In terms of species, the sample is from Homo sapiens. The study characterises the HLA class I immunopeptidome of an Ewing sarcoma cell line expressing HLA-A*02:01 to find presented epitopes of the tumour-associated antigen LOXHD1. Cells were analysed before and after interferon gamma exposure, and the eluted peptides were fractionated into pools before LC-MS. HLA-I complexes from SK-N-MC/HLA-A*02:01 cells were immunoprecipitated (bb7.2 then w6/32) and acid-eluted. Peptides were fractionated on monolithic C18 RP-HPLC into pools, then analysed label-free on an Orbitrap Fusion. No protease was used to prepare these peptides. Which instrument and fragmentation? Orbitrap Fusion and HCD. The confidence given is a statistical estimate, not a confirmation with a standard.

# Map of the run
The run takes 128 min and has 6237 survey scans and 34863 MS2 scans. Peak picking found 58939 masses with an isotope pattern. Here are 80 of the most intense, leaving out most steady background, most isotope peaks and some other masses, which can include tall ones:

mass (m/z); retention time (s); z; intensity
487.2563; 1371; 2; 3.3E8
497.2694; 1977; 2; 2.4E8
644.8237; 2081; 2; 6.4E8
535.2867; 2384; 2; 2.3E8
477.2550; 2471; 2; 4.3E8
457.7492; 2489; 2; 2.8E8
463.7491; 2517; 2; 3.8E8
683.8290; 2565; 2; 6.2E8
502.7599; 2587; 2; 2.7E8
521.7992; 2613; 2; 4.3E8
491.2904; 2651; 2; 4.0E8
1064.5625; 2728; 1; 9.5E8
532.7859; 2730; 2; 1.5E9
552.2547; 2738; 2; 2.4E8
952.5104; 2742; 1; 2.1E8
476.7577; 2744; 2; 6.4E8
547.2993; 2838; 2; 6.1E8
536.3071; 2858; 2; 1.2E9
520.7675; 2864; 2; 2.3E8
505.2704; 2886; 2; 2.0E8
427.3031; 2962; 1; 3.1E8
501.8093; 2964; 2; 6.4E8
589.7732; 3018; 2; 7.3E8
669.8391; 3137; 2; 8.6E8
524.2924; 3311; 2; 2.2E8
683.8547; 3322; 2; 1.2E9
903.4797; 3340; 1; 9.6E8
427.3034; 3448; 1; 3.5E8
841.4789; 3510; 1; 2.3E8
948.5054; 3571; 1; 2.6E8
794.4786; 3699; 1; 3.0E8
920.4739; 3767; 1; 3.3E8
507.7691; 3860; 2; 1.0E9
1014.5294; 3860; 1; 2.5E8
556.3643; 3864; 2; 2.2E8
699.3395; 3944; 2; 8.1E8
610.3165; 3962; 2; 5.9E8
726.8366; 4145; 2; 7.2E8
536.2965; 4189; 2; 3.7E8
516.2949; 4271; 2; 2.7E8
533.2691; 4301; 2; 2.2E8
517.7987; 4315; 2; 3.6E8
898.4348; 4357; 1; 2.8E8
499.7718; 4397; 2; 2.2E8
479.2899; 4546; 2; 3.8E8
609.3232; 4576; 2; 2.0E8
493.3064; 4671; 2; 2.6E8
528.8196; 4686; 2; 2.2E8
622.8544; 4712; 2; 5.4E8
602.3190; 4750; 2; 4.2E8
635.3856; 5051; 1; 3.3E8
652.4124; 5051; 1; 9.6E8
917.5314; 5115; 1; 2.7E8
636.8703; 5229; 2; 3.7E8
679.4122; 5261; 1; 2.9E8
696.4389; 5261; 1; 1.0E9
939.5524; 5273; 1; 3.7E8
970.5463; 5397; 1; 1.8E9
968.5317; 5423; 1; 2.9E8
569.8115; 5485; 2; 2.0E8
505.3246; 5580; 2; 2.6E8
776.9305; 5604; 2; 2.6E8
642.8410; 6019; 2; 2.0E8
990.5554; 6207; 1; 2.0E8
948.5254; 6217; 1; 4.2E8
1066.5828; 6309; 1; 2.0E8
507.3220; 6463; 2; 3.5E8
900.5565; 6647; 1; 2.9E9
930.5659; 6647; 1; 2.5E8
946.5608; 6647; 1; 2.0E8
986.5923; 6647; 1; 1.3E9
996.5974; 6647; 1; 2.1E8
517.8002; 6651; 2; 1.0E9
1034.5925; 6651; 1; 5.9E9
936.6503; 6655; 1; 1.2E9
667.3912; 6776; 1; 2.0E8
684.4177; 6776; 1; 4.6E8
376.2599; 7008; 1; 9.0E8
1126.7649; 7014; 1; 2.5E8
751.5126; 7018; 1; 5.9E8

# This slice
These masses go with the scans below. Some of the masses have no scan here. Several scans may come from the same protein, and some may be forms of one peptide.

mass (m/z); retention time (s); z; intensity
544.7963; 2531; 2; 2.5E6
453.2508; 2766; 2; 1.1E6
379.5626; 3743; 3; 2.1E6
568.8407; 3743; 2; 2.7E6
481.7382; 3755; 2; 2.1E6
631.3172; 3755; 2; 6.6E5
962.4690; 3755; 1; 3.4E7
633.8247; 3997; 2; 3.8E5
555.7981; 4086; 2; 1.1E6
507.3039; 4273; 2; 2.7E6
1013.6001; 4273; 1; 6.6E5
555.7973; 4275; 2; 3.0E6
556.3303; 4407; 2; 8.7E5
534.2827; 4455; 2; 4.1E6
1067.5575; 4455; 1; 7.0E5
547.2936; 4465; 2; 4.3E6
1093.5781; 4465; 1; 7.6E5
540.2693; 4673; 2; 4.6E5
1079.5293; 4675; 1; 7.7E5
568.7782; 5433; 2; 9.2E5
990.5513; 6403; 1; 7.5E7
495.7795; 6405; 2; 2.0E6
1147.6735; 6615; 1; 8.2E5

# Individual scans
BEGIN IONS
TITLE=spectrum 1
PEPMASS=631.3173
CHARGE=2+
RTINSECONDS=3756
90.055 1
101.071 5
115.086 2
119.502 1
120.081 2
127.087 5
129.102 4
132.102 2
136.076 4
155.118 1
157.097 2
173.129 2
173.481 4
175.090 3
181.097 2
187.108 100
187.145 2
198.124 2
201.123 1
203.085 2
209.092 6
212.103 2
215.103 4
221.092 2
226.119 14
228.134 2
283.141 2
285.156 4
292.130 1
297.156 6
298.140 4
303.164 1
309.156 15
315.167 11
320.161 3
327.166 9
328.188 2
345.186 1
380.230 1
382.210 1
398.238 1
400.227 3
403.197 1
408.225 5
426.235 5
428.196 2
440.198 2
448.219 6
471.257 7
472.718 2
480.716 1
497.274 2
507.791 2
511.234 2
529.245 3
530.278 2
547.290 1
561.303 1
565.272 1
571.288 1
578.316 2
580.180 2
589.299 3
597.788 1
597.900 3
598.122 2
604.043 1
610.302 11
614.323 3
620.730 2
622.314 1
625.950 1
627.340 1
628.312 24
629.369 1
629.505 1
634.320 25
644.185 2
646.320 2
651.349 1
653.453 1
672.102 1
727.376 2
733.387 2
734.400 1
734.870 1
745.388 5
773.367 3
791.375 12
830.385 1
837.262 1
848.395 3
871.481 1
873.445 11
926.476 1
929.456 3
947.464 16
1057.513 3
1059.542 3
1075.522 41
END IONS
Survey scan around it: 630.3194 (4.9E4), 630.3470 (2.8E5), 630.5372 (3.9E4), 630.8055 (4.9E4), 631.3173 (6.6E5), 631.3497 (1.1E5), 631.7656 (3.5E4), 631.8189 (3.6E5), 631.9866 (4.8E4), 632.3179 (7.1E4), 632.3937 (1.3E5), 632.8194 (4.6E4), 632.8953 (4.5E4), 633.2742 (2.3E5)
Best hit: AMPQTVYGVQPA [firm]
Source protein: Stromal membrane-associated protein 2 (SMAP2, Q8WU79)
Explained peaks: y1 90.055, y2 187.108, y3 315.167, y5 471.257, y6 634.320, y7 733.387, y10 1059.542, b2 203.085, b4 428.196, b5 529.245, b6 628.312, b7 791.375, b8 848.395, b9 947.464, b10 1075.522, y3-18 297.156, y3-17 298.140, b5-18 511.234, b6-18 610.302, b7-18 773.367, b8-18 830.385, b9-18 929.456, b10-18 1057.513, a2 175.090, p-18^2+ 622.314, GV-28 internal 129.102, GV internal 157.097, TV-28 internal 173.129, PQ-28 internal 198.124, TV internal 201.123, YG internal 221.092, PQ internal 226.119, VQ internal 228.134, GVQ internal 285.156, PQT-18 internal 309.156, VYG internal 320.161, PQT internal 327.166, GVQP internal 382.210, PQTV internal 426.235, YGVQ internal 448.219, PQTVY internal 589.299, PQTVYG internal 646.320, Q immonium 101.071, Y immonium 136.076

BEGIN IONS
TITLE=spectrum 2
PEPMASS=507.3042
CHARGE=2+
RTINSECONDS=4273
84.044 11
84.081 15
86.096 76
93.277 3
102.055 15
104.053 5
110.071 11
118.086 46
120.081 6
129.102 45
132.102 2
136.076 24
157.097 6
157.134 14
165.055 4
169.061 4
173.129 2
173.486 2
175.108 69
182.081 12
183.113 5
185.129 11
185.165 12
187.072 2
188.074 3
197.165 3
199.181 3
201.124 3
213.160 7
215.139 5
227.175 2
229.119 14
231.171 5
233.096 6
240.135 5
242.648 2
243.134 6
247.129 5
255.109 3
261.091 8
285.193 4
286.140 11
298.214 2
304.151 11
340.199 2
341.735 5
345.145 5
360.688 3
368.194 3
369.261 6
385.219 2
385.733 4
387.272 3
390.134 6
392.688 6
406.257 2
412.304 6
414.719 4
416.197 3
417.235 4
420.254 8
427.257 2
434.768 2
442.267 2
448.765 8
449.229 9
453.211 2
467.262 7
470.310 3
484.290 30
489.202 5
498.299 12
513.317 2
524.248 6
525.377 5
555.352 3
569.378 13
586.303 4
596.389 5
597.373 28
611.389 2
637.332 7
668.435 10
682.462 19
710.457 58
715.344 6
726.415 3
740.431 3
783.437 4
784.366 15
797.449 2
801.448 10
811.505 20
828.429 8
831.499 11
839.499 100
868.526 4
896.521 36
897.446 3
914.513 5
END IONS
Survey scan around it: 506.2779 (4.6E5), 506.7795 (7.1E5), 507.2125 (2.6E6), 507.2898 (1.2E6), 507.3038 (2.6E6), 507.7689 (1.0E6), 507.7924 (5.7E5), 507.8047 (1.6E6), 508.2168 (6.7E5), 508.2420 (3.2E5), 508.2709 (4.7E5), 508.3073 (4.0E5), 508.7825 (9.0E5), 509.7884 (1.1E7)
Best hit: VIRDILEGV [firm]
Source protein: Cytoplasmic dynein 2 heavy chain 1 (DYNC2H1, Q8NCM8)
Explained peaks: y1 118.086, y2 175.108, y3 304.151, y4 417.235, y7 801.448, b2 213.160, b3 369.261, b4 484.290, b4^2+ 242.648, b5 597.373, b6 710.457, b7 839.499, b7^2+ 420.254, b8 896.521, b8^2+ 448.765, y2-18 157.097, y3-18 286.140, y7-18 783.437, b4-17 467.262, a2 185.165, a5 569.378, a6 682.462, a7 811.505, a8 868.526, p-18^2+ 498.299, EG-18 internal 169.061, EG internal 187.072, IL-28 internal 199.181, LE-28 internal 215.139, IL internal 227.175, DI internal 229.119, LE internal 243.134, IRD internal 385.219, E-18 immonium 84.044, L/I immonium 86.096, E immonium 102.055
Probably mixed in: SLHDAIM[Oxidation]IV [z=2] - b2 201.124, y2 231.171, b4 453.211, b5 524.248, b6 637.332, b7 784.366, b8 897.446

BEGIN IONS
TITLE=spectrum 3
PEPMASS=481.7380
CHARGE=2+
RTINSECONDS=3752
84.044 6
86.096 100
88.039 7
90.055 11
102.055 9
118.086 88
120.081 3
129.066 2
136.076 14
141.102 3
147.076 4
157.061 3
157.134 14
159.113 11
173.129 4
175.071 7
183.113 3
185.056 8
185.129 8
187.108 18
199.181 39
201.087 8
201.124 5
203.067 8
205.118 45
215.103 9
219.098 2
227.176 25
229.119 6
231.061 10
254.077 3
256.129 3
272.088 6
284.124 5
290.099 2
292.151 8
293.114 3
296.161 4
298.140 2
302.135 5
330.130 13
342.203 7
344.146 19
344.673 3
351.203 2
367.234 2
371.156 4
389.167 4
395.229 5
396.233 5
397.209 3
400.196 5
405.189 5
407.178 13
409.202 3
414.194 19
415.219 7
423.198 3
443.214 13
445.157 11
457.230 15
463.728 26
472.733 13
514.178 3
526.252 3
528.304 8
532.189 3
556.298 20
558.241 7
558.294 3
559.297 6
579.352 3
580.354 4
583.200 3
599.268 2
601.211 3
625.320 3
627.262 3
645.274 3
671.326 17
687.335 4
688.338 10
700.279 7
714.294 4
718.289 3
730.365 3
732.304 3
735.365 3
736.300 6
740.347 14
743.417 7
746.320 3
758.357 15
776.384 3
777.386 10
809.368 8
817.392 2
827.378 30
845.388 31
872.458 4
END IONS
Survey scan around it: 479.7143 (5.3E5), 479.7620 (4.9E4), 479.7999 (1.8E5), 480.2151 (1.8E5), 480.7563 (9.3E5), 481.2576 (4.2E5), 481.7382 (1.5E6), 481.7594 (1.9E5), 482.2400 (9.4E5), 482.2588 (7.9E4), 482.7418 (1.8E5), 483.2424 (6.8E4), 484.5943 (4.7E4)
Best hit: ILDDVDSSV [firm]
Source protein: N-terminal Xaa-Pro-Lys N-methyltransferase 1 (NTMT1, Q9BV86)
Explained peaks: y1 118.086, y2 205.118, y3 292.151, y4 407.178, y7 736.300, b2 227.176, b3 342.203, b4 457.230, b5 556.298, b6 671.326, b7 758.357, b8 845.388, y2-18 187.108, y4-18 389.167, y7-18 718.289, b7-18 740.347, b8-18 827.378, a2 199.181, a5 528.304, a7 730.365, a8 817.392, p-18^2+ 472.733, SS-28 internal 147.076, SS-18 internal 157.061, SS internal 175.071, DS-18 internal 185.056, LD-28 internal 201.124, DS internal 203.067, DV internal 215.103, LD internal 229.119, DD internal 231.061, DSS-18 internal 272.088, VDS-18 internal 284.124, DSS internal 290.099, VDS internal 302.135, DDV internal 330.130, LDD internal 344.146, LDDV internal 443.214, DDVD internal 445.157, L/I immonium 86.096, D immonium 88.039

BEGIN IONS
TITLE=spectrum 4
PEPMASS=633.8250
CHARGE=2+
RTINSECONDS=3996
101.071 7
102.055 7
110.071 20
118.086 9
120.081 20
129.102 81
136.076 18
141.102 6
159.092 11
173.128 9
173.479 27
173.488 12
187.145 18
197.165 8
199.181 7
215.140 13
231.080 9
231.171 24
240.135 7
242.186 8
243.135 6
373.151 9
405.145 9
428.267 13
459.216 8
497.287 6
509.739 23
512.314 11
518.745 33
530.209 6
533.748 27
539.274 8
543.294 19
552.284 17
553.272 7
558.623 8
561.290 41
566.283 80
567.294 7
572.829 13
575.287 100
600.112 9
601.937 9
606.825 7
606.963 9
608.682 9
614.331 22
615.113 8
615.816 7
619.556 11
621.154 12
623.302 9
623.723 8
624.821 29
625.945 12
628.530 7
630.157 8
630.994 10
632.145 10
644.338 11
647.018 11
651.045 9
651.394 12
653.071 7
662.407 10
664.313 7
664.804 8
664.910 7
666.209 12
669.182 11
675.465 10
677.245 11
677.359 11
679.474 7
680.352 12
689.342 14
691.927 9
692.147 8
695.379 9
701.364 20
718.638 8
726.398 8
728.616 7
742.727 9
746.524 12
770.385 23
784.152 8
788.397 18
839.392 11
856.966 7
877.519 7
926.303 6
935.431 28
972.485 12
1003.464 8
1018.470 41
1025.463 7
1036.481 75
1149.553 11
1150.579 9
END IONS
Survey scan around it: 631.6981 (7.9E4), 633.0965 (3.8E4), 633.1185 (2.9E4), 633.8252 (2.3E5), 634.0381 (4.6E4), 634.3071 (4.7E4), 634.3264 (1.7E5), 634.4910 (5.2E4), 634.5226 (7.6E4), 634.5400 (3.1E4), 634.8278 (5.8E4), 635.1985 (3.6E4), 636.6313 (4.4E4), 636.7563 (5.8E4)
Best hit: KIWDASSM[Oxidation]TLV [firm]
Source protein: Protein NEDD1 (NEDD1, Q8NHV4)
Explained peaks: y1 118.086, y2 231.171, y5 566.283, y8 839.392, y9 1025.463, b2 242.186, b3 428.267, b4 543.294, b5 614.331, b6 701.364, b7 788.397, b8 935.431, b9 1036.481, b9^2+ 518.745, b10^2+ 575.287, b7-18 770.385, b8-18^2+ 459.216, b9-64 972.485, b9-18 1018.470, b9-18^2+ 509.739, p-18^2+ 624.821, TL-28 internal 187.145, TL internal 215.140, WDA internal 373.151, W immonium 159.092

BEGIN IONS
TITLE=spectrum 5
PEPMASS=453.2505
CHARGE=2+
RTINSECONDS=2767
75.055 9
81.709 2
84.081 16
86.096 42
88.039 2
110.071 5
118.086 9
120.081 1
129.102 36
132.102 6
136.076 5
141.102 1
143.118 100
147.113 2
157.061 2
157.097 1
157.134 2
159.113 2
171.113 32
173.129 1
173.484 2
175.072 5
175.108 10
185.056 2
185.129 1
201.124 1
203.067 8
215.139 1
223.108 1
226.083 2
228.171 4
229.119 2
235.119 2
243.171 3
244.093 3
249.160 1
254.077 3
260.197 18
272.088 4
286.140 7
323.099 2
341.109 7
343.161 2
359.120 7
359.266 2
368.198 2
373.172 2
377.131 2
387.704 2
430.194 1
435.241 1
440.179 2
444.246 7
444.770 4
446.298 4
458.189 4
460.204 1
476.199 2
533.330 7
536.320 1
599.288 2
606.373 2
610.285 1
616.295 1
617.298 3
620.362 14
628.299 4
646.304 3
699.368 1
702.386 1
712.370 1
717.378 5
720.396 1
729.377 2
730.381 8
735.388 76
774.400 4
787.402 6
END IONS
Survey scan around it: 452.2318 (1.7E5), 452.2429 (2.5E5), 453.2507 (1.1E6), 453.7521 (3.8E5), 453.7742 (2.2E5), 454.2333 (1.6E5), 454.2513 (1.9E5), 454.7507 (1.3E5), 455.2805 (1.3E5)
Best hit: GIDSSSVKL [firm]
Source protein: Wee1-like protein kinase (WEE1, P30291)
Explained peaks: y1 132.102, y2 260.197, y3 359.266, y4 446.298, y5 533.330, y6 620.362, y7 735.388, y7^2+ 368.198, b2 171.113, b3 286.140, b4 373.172, b5 460.204, b7 646.304, b8 774.400, b8^2+ 387.704, y2-17 243.171, y4-17^2+ 215.139, y7-18 717.378, b7-18 628.299, a2 143.118, p-18^2+ 444.246, SS-18 internal 157.061, SS internal 175.072, DS-18 internal 185.056, ID-28 internal 201.124, DS internal 203.067, VK internal 228.171, ID internal 229.119, DSSS internal 377.131, K-17 immonium 84.081, L/I immonium 86.096, D immonium 88.039

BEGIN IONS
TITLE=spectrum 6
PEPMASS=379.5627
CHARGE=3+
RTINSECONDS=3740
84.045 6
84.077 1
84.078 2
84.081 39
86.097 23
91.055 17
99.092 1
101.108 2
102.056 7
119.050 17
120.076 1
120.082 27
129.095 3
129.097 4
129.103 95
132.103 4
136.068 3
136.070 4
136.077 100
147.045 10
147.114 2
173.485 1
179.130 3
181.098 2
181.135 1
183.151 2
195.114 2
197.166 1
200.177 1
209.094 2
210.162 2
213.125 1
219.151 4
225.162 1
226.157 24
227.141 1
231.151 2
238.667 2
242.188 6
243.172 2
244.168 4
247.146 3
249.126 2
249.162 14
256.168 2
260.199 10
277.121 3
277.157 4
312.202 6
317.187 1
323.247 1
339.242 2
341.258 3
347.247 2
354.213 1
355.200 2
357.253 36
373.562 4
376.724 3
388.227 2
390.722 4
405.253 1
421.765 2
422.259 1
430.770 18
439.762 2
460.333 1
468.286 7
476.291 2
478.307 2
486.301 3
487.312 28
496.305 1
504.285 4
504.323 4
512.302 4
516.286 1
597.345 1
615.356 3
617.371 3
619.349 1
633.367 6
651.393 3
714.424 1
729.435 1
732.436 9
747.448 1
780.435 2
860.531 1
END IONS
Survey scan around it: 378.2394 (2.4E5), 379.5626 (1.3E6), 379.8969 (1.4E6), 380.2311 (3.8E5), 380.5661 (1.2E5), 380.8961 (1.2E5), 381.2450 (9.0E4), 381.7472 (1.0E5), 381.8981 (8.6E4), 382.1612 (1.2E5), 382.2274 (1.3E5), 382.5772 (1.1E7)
Best hit: YLKVFEPKL [firm]
Source protein: AP-2 complex subunit mu (AP2M1, Q96CW1)
Explained peaks: y1 132.103, y2 260.199, y3 357.253, y3^2+ 179.130, y4 486.301, y5 633.367, y5^2+ 317.187, y6 732.436, y7 860.531, y7^2+ 430.770, y8^2+ 487.312, b2 277.157, b3 405.253, b4 504.323, b5 651.393, b6 780.435, b6^2+ 390.722, y2-18 242.188, y2-17 243.172, y3-18 339.242, y4-18 468.286, y5-18 615.356, y6-18 714.424, y7-18^2+ 421.765, y7-17^2+ 422.259, y8-18^2+ 478.307, b3-17 388.227, a2 249.162, p-18^3+ 373.562, VF-28 internal 219.151, PK internal 226.157, VF internal 247.146, FE-28 internal 249.126, FE internal 277.121, LKV internal 341.258, EPK internal 355.200, KVFE internal 504.285, E-18 immonium 84.045, K-17 immonium 84.081, L/I immonium 86.097, K immonium 101.108, E immonium 102.056, F immonium 120.082, Y immonium 136.077

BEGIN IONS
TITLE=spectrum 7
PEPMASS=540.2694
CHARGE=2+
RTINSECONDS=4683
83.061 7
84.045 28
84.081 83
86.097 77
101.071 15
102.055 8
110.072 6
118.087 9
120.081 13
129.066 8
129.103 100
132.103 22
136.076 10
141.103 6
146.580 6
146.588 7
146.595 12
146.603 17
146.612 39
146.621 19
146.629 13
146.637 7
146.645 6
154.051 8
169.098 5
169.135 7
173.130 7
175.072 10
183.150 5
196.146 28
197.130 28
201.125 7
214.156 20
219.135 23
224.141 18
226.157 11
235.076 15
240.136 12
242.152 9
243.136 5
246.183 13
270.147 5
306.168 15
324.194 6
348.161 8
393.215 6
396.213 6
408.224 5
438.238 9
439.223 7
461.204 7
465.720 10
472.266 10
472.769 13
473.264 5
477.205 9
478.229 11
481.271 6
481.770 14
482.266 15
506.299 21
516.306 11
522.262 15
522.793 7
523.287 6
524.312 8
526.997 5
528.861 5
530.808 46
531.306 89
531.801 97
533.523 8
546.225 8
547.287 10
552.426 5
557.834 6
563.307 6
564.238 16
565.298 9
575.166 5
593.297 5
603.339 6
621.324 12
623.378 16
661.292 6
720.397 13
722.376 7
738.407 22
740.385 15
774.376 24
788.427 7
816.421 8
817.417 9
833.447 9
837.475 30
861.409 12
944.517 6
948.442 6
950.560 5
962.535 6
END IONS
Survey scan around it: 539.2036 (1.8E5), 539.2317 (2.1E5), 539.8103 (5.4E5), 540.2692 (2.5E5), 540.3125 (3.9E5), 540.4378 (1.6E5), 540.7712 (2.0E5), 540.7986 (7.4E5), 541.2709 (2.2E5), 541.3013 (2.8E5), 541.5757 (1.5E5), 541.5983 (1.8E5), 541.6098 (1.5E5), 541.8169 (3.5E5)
Best hit: SM[Oxidation]LESPISSL [firm]
Source protein: Cytoplasmic dynein 2 heavy chain 1 (DYNC2H1, Q8NCM8)
Explained peaks: y1 132.103, y2 219.135, y3 306.168, y5 516.306, y6 603.339, b2 235.076, b3 348.161, b4 477.205, b5 564.238, b6 661.292, b7 774.376, b8 861.409, b9 948.442, y2-18 201.125, b5-18 546.225, E-18 immonium 84.045, L/I immonium 86.097, E immonium 102.055

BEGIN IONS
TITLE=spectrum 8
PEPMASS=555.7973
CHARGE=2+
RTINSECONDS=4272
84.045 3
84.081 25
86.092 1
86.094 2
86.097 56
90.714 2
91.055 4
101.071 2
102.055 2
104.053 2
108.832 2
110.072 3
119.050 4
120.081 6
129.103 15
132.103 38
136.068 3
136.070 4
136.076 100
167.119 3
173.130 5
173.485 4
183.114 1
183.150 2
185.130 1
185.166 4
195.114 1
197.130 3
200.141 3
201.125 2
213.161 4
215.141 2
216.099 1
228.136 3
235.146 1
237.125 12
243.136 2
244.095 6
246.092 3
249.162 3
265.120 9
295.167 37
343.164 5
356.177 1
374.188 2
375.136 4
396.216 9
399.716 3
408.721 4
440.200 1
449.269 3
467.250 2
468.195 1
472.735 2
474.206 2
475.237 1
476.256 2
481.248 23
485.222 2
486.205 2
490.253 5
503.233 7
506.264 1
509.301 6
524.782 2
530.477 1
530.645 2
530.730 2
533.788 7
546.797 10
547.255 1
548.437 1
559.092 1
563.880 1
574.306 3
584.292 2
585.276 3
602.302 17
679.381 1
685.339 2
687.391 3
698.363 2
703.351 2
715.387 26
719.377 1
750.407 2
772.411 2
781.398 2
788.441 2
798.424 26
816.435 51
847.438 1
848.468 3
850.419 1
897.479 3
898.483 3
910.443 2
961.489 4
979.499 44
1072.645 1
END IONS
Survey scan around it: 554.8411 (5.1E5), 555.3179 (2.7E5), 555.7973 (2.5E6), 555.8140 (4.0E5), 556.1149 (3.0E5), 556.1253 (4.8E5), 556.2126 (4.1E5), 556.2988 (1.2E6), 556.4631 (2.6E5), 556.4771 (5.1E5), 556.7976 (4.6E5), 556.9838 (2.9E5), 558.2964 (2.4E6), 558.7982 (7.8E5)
Best hit: KMNEVLTYI [firm]
Source protein: ATP-binding cassette sub-family C member 5 (ABCC5, O15440)
Explained peaks: y1 132.103, y2 295.167, y3 396.216, y4 509.301, b3 374.188, b4 503.233, b5 602.302, b6 715.387, b7 816.435, b7^2+ 408.721, b8 979.499, b8^2+ 490.253, b3-18 356.177, b4-18 485.222, b4-17 486.205, b5-18 584.292, b5-17 585.276, b6-17 698.363, b7-18 798.424, b7-18^2+ 399.716, b8-18 961.489, b8-18^2+ 481.248, a4 475.237, a5 574.306, a6 687.391, a7 788.441, p-18^2+ 546.797, VL-28 internal 185.166, LT-18 internal 197.130, VL internal 213.161, LT internal 215.141, NE-28 internal 216.099, TY-28 internal 237.125, NE internal 244.095, MN internal 246.092, TY internal 265.120, NEV internal 343.164, MNE internal 375.136, MNEV internal 474.206, E-18 immonium 84.045, K-17 immonium 84.081, L/I immonium 86.097, E immonium 102.055, M immonium 104.053, Y immonium 136.076

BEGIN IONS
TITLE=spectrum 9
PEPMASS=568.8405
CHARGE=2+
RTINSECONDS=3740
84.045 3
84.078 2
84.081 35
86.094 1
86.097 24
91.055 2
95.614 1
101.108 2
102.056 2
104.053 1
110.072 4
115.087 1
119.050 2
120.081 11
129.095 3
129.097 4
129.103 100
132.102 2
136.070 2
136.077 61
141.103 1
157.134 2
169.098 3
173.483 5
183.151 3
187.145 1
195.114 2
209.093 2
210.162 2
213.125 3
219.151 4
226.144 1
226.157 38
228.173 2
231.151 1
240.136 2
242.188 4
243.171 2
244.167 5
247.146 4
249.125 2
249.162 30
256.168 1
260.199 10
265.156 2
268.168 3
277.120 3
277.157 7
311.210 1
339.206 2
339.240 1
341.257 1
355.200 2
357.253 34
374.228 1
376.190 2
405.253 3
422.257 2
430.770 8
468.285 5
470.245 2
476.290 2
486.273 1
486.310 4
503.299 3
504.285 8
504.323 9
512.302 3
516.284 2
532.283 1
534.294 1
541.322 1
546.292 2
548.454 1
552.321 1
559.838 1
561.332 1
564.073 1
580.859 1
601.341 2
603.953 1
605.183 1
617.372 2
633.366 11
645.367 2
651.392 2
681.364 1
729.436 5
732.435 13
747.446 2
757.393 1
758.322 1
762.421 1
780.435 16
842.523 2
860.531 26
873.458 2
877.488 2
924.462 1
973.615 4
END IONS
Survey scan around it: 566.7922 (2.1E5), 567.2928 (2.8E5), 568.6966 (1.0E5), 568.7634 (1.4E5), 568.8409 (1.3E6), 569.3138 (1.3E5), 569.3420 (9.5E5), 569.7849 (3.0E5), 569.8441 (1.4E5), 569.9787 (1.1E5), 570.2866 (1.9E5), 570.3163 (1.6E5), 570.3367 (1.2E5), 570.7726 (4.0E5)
Same neutral mass as scan 6, in a different charge state and at about the same time. Recurring here: that scan's b6, y1, y2, y3, y5, y6, y7 and y7^2+.
Best hit: YLKVFEPKL [firm]
Source protein: AP-2 complex subunit mu (AP2M1, Q96CW1)
Explained peaks: y1 132.102, y2 260.199, y3 357.253, y5 633.366, y6 732.435, y7 860.531, y7^2+ 430.770, y8 973.615, b2 277.157, b3 405.253, b4 504.323, b5 651.392, b6 780.435, b7 877.488, b8^2+ 503.299, y2-18 242.188, y2-17 243.171, y3-18 339.240, y4-18 468.285, y7-18 842.523, y7-17^2+ 422.257, b4-18 486.310, b6-18 762.421, a2 249.162, p-18^2+ 559.838, VF-28 internal 219.151, PK internal 226.157, KV internal 228.173, VF internal 247.146, FE-28 internal 249.125, FE internal 277.120, LKV internal 341.257, EPK internal 355.200, VFE internal 376.190, KVFE internal 504.285, E-18 immonium 84.045, K-17 immonium 84.081, L/I immonium 86.097, K immonium 101.108, E immonium 102.056, F immonium 120.081, Y immonium 136.077

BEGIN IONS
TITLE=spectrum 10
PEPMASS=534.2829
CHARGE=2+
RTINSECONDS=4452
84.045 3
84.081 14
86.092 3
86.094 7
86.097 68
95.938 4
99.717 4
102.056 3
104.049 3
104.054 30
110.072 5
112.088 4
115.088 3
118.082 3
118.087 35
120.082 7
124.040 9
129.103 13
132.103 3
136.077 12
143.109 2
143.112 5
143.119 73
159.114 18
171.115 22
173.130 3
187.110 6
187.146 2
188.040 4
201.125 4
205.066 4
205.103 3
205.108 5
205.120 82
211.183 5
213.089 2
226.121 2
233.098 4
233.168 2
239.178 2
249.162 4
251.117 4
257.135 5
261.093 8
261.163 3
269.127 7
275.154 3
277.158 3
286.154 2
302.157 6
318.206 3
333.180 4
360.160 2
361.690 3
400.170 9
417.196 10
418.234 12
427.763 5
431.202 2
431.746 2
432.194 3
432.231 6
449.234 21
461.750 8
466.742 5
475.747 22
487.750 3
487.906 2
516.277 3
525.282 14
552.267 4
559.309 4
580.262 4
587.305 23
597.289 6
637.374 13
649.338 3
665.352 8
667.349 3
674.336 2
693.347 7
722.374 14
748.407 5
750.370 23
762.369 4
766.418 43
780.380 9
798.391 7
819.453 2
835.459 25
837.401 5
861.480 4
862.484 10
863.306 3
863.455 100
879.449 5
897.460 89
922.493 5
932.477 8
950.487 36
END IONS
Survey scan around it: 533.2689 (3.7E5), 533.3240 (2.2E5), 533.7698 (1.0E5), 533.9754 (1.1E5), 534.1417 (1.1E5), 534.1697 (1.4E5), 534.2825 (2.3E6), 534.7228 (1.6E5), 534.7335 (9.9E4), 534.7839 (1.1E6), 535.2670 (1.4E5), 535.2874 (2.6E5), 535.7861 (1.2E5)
Best hit: GLMERYLSV [firm]
Source protein: Microtubule organization protein AKNA (AKNA, Q7Z591)
Explained peaks: y1 118.087, y2 205.120, y3 318.206, y5 637.374, y6 766.418, y7 897.460, y7^2+ 449.234, b2 171.115, b3 302.157, b4 431.202, b5 587.305, b6 750.370, b7 863.455, b7^2+ 432.231, b8 950.487, b8^2+ 475.747, y2-18 187.110, y6-18 748.407, y7-18 879.449, b8-18 932.477, b8-18^2+ 466.742, a2 143.119, a5 559.309, a6 722.374, a7 835.459, a8 922.493, p-18^2+ 525.282, LS-28 internal 173.130, LS internal 201.125, ME-28 internal 233.098, YL-28 internal 249.162, ME internal 261.093, YL internal 277.158, ER internal 286.154, MER internal 417.196, MERY internal 580.262, E-18 immonium 84.045, L/I immonium 86.097, E immonium 102.056, M immonium 104.054, R-17 immonium 112.088, Y immonium 136.077

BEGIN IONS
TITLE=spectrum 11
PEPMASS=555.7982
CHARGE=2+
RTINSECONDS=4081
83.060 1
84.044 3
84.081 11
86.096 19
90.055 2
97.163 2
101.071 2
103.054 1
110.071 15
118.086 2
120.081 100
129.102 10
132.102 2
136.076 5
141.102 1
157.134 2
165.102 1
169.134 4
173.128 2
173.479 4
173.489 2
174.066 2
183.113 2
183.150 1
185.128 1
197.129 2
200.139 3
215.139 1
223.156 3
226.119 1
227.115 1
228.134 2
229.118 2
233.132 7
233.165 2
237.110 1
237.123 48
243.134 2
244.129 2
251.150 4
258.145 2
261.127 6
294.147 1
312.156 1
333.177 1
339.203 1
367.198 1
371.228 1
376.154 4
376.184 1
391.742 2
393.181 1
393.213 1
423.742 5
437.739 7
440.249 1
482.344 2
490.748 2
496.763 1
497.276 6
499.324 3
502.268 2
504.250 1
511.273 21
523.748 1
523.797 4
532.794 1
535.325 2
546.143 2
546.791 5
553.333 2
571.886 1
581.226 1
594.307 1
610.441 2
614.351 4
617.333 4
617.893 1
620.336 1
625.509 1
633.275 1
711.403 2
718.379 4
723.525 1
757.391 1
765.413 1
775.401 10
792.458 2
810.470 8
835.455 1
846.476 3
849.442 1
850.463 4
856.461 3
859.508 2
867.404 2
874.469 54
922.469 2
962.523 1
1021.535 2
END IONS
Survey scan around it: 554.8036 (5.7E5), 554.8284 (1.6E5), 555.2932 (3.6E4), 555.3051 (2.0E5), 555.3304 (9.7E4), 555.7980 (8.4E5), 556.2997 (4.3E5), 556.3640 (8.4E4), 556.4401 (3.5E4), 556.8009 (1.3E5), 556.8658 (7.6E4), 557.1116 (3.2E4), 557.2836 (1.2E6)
Best hit: M[Oxidation]LDKLTGVFA [firm]
Source protein: Small ribosomal subunit protein eS4, X isoform (RPS4X, P62701) (or a close relative)
Explained peaks: y1 90.055, y2 237.123, y4 393.213, y8 850.463, b2 261.127, b3 376.154, b4 504.250, b5 617.333, b6 718.379, b7 775.401, b8 874.469, b8^2+ 437.739, b9 1021.535, b9^2+ 511.273, b2-64 197.129, b3-64 312.156, b4-64 440.249, b5-64 553.333, b7-64 711.403, b7-18 757.391, b8-64 810.470, b8-18 856.461, b9-18^2+ 502.268, a2 233.132, a8 846.476, p-64^2+ 523.797, p-18^2+ 546.791, LT internal 215.139, LD internal 229.118, DK internal 244.129, TGV internal 258.145, LTGV internal 371.228, K-17 immonium 84.081, L/I immonium 86.096, F immonium 120.081

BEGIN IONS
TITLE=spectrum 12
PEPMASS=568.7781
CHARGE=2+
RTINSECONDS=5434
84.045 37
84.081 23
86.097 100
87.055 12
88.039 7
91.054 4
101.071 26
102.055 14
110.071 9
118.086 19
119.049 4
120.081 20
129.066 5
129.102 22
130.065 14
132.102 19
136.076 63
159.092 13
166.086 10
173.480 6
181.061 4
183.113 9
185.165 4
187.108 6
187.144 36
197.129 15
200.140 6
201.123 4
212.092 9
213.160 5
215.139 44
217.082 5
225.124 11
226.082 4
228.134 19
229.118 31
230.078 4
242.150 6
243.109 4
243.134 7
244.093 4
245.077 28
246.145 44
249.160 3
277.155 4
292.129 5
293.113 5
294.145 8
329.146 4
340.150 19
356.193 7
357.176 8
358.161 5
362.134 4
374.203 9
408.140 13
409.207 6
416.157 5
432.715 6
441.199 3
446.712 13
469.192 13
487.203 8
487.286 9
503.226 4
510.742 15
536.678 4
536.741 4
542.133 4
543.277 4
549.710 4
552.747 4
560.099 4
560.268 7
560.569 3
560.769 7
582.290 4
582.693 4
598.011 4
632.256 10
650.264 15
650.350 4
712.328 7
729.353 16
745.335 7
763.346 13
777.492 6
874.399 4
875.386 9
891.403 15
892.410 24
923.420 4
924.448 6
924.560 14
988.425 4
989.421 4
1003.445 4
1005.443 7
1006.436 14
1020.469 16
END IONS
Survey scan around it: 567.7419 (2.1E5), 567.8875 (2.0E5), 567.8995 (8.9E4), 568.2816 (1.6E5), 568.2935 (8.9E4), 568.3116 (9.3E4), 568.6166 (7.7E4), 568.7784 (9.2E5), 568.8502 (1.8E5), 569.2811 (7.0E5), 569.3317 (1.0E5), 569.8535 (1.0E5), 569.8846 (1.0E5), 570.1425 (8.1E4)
Best hit: ELDEYLQNL [firm]
Source protein: Cytoplasmic dynein 2 heavy chain 1 (DYNC2H1, Q8NCM8)
Explained peaks: y1 132.102, y2 246.145, y3 374.203, y4 487.286, y5 650.350, b2 243.134, b3 358.161, b4 487.203, b5 650.264, b6 763.346, b7 891.403, b8 1005.443, y2-18 228.134, y2-17 229.118, y3-18 356.193, y3-17 357.176, b2-18 225.124, b3-18 340.150, b4-18 469.192, b5-18 632.256, b6-18 745.335, b8-17 988.425, a1 102.055, a2 215.139, p-17^2+ 560.268, DE-28 internal 217.082, LQ internal 242.150, QN internal 243.109, DE internal 245.077, YL-28 internal 249.160, YL internal 277.155, EY internal 293.113, DEY internal 408.140, E-18 immonium 84.045, L/I immonium 86.097, N immonium 87.055, D immonium 88.039, Q immonium 101.071, Y immonium 136.076, p-17^2+ iso1 560.769, b8-17 iso1 989.421
Probably mixed in: TLVDNWYQV [z=2] - y1 118.086, y3 409.207, b5 543.277, b6 729.353, y7 923.420

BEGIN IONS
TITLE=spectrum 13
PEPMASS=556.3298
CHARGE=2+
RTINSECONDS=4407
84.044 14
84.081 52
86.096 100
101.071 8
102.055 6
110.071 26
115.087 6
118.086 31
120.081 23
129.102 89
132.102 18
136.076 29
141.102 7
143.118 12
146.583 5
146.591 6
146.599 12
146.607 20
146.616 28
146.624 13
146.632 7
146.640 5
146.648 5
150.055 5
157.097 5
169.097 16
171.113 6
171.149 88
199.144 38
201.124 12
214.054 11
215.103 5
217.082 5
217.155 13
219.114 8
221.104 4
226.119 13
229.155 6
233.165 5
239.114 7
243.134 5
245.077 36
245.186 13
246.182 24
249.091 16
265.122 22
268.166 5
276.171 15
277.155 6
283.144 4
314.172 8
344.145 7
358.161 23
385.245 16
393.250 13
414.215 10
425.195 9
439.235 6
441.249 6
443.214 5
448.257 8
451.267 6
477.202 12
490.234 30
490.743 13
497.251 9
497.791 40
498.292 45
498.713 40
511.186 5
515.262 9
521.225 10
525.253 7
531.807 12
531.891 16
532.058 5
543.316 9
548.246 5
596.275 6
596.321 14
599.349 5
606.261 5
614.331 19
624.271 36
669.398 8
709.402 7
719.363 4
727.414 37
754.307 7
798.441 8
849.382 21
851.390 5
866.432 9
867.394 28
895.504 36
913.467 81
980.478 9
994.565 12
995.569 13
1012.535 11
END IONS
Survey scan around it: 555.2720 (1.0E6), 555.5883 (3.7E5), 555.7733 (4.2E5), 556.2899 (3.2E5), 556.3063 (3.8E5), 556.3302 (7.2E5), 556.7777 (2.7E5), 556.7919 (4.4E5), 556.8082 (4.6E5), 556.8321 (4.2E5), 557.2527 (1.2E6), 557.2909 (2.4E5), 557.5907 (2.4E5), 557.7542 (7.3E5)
Best hit: YLHTVIPAVV [firm]
Source protein: Dystroglycan 1 (DAG1, Q14118)
Explained peaks: y1 118.086, y2 217.155, y4 385.245, b2 277.155, b3 414.215, b4 515.262, b5 614.331, b6 727.414, b8 895.504, b8^2+ 448.257, b9 994.565, b9^2+ 497.791, b4-18 497.251, b5-18 596.321, b6-18 709.402, PAV internal 268.166, LHTV internal 451.267, L/I immonium 86.096, H immonium 110.071, Y immonium 136.076, b9^2+ iso1 498.292, b9 iso1 995.569
Probably mixed in: VVDEIYFKV [z=2] - b2 199.144, y2 246.182, b3 314.172, y3 393.250, b4 443.214, y5 669.398, b6 719.363, y6 798.441, b7 866.432, y7 913.467, y8 1012.535

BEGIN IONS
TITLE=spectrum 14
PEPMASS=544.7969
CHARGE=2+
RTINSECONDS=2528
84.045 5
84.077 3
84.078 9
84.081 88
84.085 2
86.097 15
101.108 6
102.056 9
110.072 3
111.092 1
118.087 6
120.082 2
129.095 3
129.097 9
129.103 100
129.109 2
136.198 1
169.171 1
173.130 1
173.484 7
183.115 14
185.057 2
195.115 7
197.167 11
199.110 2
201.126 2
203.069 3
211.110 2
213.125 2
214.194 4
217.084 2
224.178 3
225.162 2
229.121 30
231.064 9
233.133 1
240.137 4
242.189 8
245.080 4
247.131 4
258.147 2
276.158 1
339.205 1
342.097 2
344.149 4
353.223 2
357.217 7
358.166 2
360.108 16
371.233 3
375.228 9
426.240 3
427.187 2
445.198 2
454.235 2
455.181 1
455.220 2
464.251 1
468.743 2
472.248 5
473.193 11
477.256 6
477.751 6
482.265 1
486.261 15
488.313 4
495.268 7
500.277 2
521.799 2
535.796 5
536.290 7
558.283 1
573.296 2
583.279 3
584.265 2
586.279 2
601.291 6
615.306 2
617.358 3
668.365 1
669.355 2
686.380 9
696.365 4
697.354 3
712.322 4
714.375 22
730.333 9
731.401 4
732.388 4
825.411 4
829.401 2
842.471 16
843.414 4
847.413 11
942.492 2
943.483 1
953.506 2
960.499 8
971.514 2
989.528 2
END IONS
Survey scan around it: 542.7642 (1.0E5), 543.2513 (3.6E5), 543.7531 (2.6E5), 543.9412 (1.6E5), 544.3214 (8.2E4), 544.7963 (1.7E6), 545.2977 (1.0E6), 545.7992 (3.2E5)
Best hit: KIDDELKEV [firm]
Source protein: Cytoplasmic dynein 2 heavy chain 1 (DYNC2H1, Q8NCM8)
Explained peaks: y1 118.087, y2 247.131, y3 375.228, y4 488.313, y5 617.358, y6 732.388, y7 847.413, y8 960.499, b2 242.189, b3 357.217, b4 472.248, b5 601.291, b6 714.375, b7 842.471, b8 971.514, b8^2+ 486.261, y2-18 229.121, y7-18 829.401, y8-18 942.492, b2-18 224.178, b2-17 225.162, b3-18 339.205, b4-18 454.235, b4-17 455.220, b5-18 583.279, b5-17 584.265, b6-18 696.365, b6-17 697.354, b8-18 953.506, b8-18^2+ 477.256, b8-17^2+ 477.751, a1 101.108, a2 214.194, a5 573.296, a6 686.380, p-18^2+ 535.796, p-17^2+ 536.290, DDE-18 internal 342.097, IDD internal 344.149, ELK-18 internal 353.223, DEL internal 358.166, DDE internal 360.108, ELK internal 371.233, IDDE internal 473.193, ELKE internal 500.277, E-18 immonium 84.045, K-17 immonium 84.081, L/I immonium 86.097, E immonium 102.056

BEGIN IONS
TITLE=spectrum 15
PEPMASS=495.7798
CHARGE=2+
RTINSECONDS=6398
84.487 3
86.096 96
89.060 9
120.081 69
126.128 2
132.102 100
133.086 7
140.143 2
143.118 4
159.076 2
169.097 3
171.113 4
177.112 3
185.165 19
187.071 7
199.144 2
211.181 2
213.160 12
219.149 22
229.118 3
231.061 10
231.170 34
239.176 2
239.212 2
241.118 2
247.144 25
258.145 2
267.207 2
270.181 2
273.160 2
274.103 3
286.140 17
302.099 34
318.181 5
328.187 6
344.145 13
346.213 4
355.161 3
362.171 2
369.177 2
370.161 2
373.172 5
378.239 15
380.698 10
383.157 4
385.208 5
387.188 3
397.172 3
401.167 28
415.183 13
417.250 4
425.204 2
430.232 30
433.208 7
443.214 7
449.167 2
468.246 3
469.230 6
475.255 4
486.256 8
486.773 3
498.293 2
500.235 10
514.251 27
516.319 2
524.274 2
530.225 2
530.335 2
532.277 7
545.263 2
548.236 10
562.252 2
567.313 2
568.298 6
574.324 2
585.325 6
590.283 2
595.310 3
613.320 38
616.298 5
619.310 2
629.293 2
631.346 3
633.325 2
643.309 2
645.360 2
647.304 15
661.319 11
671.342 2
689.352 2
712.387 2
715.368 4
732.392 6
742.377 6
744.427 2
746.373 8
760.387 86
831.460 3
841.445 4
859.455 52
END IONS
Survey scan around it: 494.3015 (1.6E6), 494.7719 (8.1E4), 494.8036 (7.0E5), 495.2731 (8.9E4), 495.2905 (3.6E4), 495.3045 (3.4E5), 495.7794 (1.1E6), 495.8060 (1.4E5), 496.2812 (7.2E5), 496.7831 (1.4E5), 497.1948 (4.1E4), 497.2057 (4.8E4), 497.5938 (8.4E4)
Best hit: VLDDAVFVL [firm]
Source protein: Protein-L-histidine N-pros-methyltransferase (METTL9, Q9H1A3)
Explained peaks: y1 132.102, y2 231.170, y3 378.239, b2 213.160, b3 328.187, b4 443.214, b5 514.251, b6 613.320, b7 760.387, b8 859.455, y6-18 645.360, b4-18 425.204, b6-18 595.310, b7-18 742.377, b8-18 841.445, a2 185.165, a5 486.256, a6 585.325, a7 732.392, a8 831.460, p-18^2+ 486.773, AV-28 internal 143.118, DA-28 internal 159.076, AV internal 171.113, DA internal 187.071, VF-28 internal 219.149, LD internal 229.118, DD internal 231.061, VF internal 247.144, DAV internal 286.140, DDA internal 302.099, AVF internal 318.181, LDD internal 344.145, VFV internal 346.213, DDAV internal 401.167, LDDA internal 415.183, AVFV internal 417.250, DAVF internal 433.208, L/I immonium 86.096, F immonium 120.081

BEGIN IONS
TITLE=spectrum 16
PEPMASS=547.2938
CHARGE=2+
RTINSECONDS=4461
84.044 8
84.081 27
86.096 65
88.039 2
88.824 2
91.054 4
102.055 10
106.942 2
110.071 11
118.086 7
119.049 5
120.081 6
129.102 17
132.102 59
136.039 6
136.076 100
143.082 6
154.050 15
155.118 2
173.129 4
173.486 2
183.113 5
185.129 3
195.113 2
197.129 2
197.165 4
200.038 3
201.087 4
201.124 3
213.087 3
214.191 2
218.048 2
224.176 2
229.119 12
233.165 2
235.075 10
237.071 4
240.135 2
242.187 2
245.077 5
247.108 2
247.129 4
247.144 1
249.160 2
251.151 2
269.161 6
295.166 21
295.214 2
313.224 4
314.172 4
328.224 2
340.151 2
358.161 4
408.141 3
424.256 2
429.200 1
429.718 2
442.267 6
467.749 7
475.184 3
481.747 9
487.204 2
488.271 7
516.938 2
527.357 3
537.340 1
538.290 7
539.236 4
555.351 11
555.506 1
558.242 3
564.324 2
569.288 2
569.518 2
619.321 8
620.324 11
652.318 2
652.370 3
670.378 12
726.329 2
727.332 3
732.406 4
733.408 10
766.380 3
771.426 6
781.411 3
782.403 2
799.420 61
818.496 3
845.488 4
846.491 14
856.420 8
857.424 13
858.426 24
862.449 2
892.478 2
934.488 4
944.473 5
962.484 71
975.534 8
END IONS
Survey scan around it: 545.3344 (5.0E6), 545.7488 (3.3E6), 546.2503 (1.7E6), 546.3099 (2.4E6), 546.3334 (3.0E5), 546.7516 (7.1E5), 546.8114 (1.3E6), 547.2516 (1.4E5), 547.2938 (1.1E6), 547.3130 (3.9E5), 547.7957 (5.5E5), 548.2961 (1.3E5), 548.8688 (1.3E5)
Best hit: KLAELDEYL [firm]
Source protein: Cytoplasmic dynein 2 heavy chain 1 (DYNC2H1, Q8NCM8)
Explained peaks: y1 132.102, y2 295.166, y4 539.236, y5 652.318, b2 242.187, b3 313.224, b4 442.267, b5 555.351, b6 670.378, b7 799.420, b8 962.484, b8^2+ 481.747, b2-18 224.176, b3-18 295.214, b4-18 424.256, b5-18 537.340, b6-18 652.370, b7-18 781.411, b8-18 944.473, a2 214.191, a5 527.357, a7 771.426, a8 934.488, p-18^2+ 538.290, LA internal 185.129, AE internal 201.087, LD-28 internal 201.124, LD internal 229.119, DE internal 245.077, LAE internal 314.172, ELD-18 internal 340.151, ELD internal 358.161, DEY internal 408.141, AELD internal 429.200, ELDE internal 487.204, E-18 immonium 84.044, K-17 immonium 84.081, L/I immonium 86.096, D immonium 88.039, E immonium 102.055, Y immonium 136.076

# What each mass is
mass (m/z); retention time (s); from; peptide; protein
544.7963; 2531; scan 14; KIDDELKEV; DYNC2H1
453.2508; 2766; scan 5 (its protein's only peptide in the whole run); GIDSSSVKL; WEE1 (rests on one peptide)
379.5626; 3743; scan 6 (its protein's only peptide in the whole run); YLKVFEPKL; AP2M1 (rests on one peptide)
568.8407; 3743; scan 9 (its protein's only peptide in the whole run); YLKVFEPKL; AP2M1 (rests on one peptide)
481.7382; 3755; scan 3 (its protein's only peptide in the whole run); ILDDVDSSV; NTMT1 (rests on one peptide)
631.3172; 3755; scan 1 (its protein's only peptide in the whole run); AMPQTVYGVQPA; SMAP2 (rests on one peptide)
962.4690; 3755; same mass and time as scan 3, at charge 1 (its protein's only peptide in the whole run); ILDDVDSSV; NTMT1 (rests on one peptide)
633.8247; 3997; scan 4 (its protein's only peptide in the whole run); KIWDASSM[Oxidation]TLV; NEDD1 (rests on one peptide)
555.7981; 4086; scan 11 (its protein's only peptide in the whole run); M[Oxidation]LDKLTGVFA; RPS4X (or a close relative) (rests on one peptide)
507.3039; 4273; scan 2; VIRDILEGV; DYNC2H1
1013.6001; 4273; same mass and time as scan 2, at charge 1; VIRDILEGV; DYNC2H1
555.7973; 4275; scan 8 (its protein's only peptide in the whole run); KMNEVLTYI; ABCC5 (rests on one peptide)
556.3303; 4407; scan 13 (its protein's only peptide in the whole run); YLHTVIPAVV; DAG1 (rests on one peptide)
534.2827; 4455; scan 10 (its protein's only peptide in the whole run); GLMERYLSV; AKNA (rests on one peptide)
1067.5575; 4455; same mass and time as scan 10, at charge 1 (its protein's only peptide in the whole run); GLMERYLSV; AKNA (rests on one peptide)
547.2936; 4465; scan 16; KLAELDEYL; DYNC2H1
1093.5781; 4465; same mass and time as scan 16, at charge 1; KLAELDEYL; DYNC2H1
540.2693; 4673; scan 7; SM[Oxidation]LESPISSL; DYNC2H1
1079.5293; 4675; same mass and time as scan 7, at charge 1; SM[Oxidation]LESPISSL; DYNC2H1
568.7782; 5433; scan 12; ELDEYLQNL; DYNC2H1
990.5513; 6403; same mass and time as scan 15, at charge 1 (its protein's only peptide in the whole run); VLDDAVFVL; METTL9 (rests on one peptide)
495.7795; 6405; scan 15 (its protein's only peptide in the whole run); VLDDAVFVL; METTL9 (rests on one peptide)
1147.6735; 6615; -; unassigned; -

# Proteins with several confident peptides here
- Scans 2, 7, 12, 14 and 16: 5 peptides of Cytoplasmic dynein 2 heavy chain 1 (DYNC2H1, Q8NCM8). These scans cover residues 99-108, 1331-1342, 2973-2981 and 3012-3020 of its 4307 residues.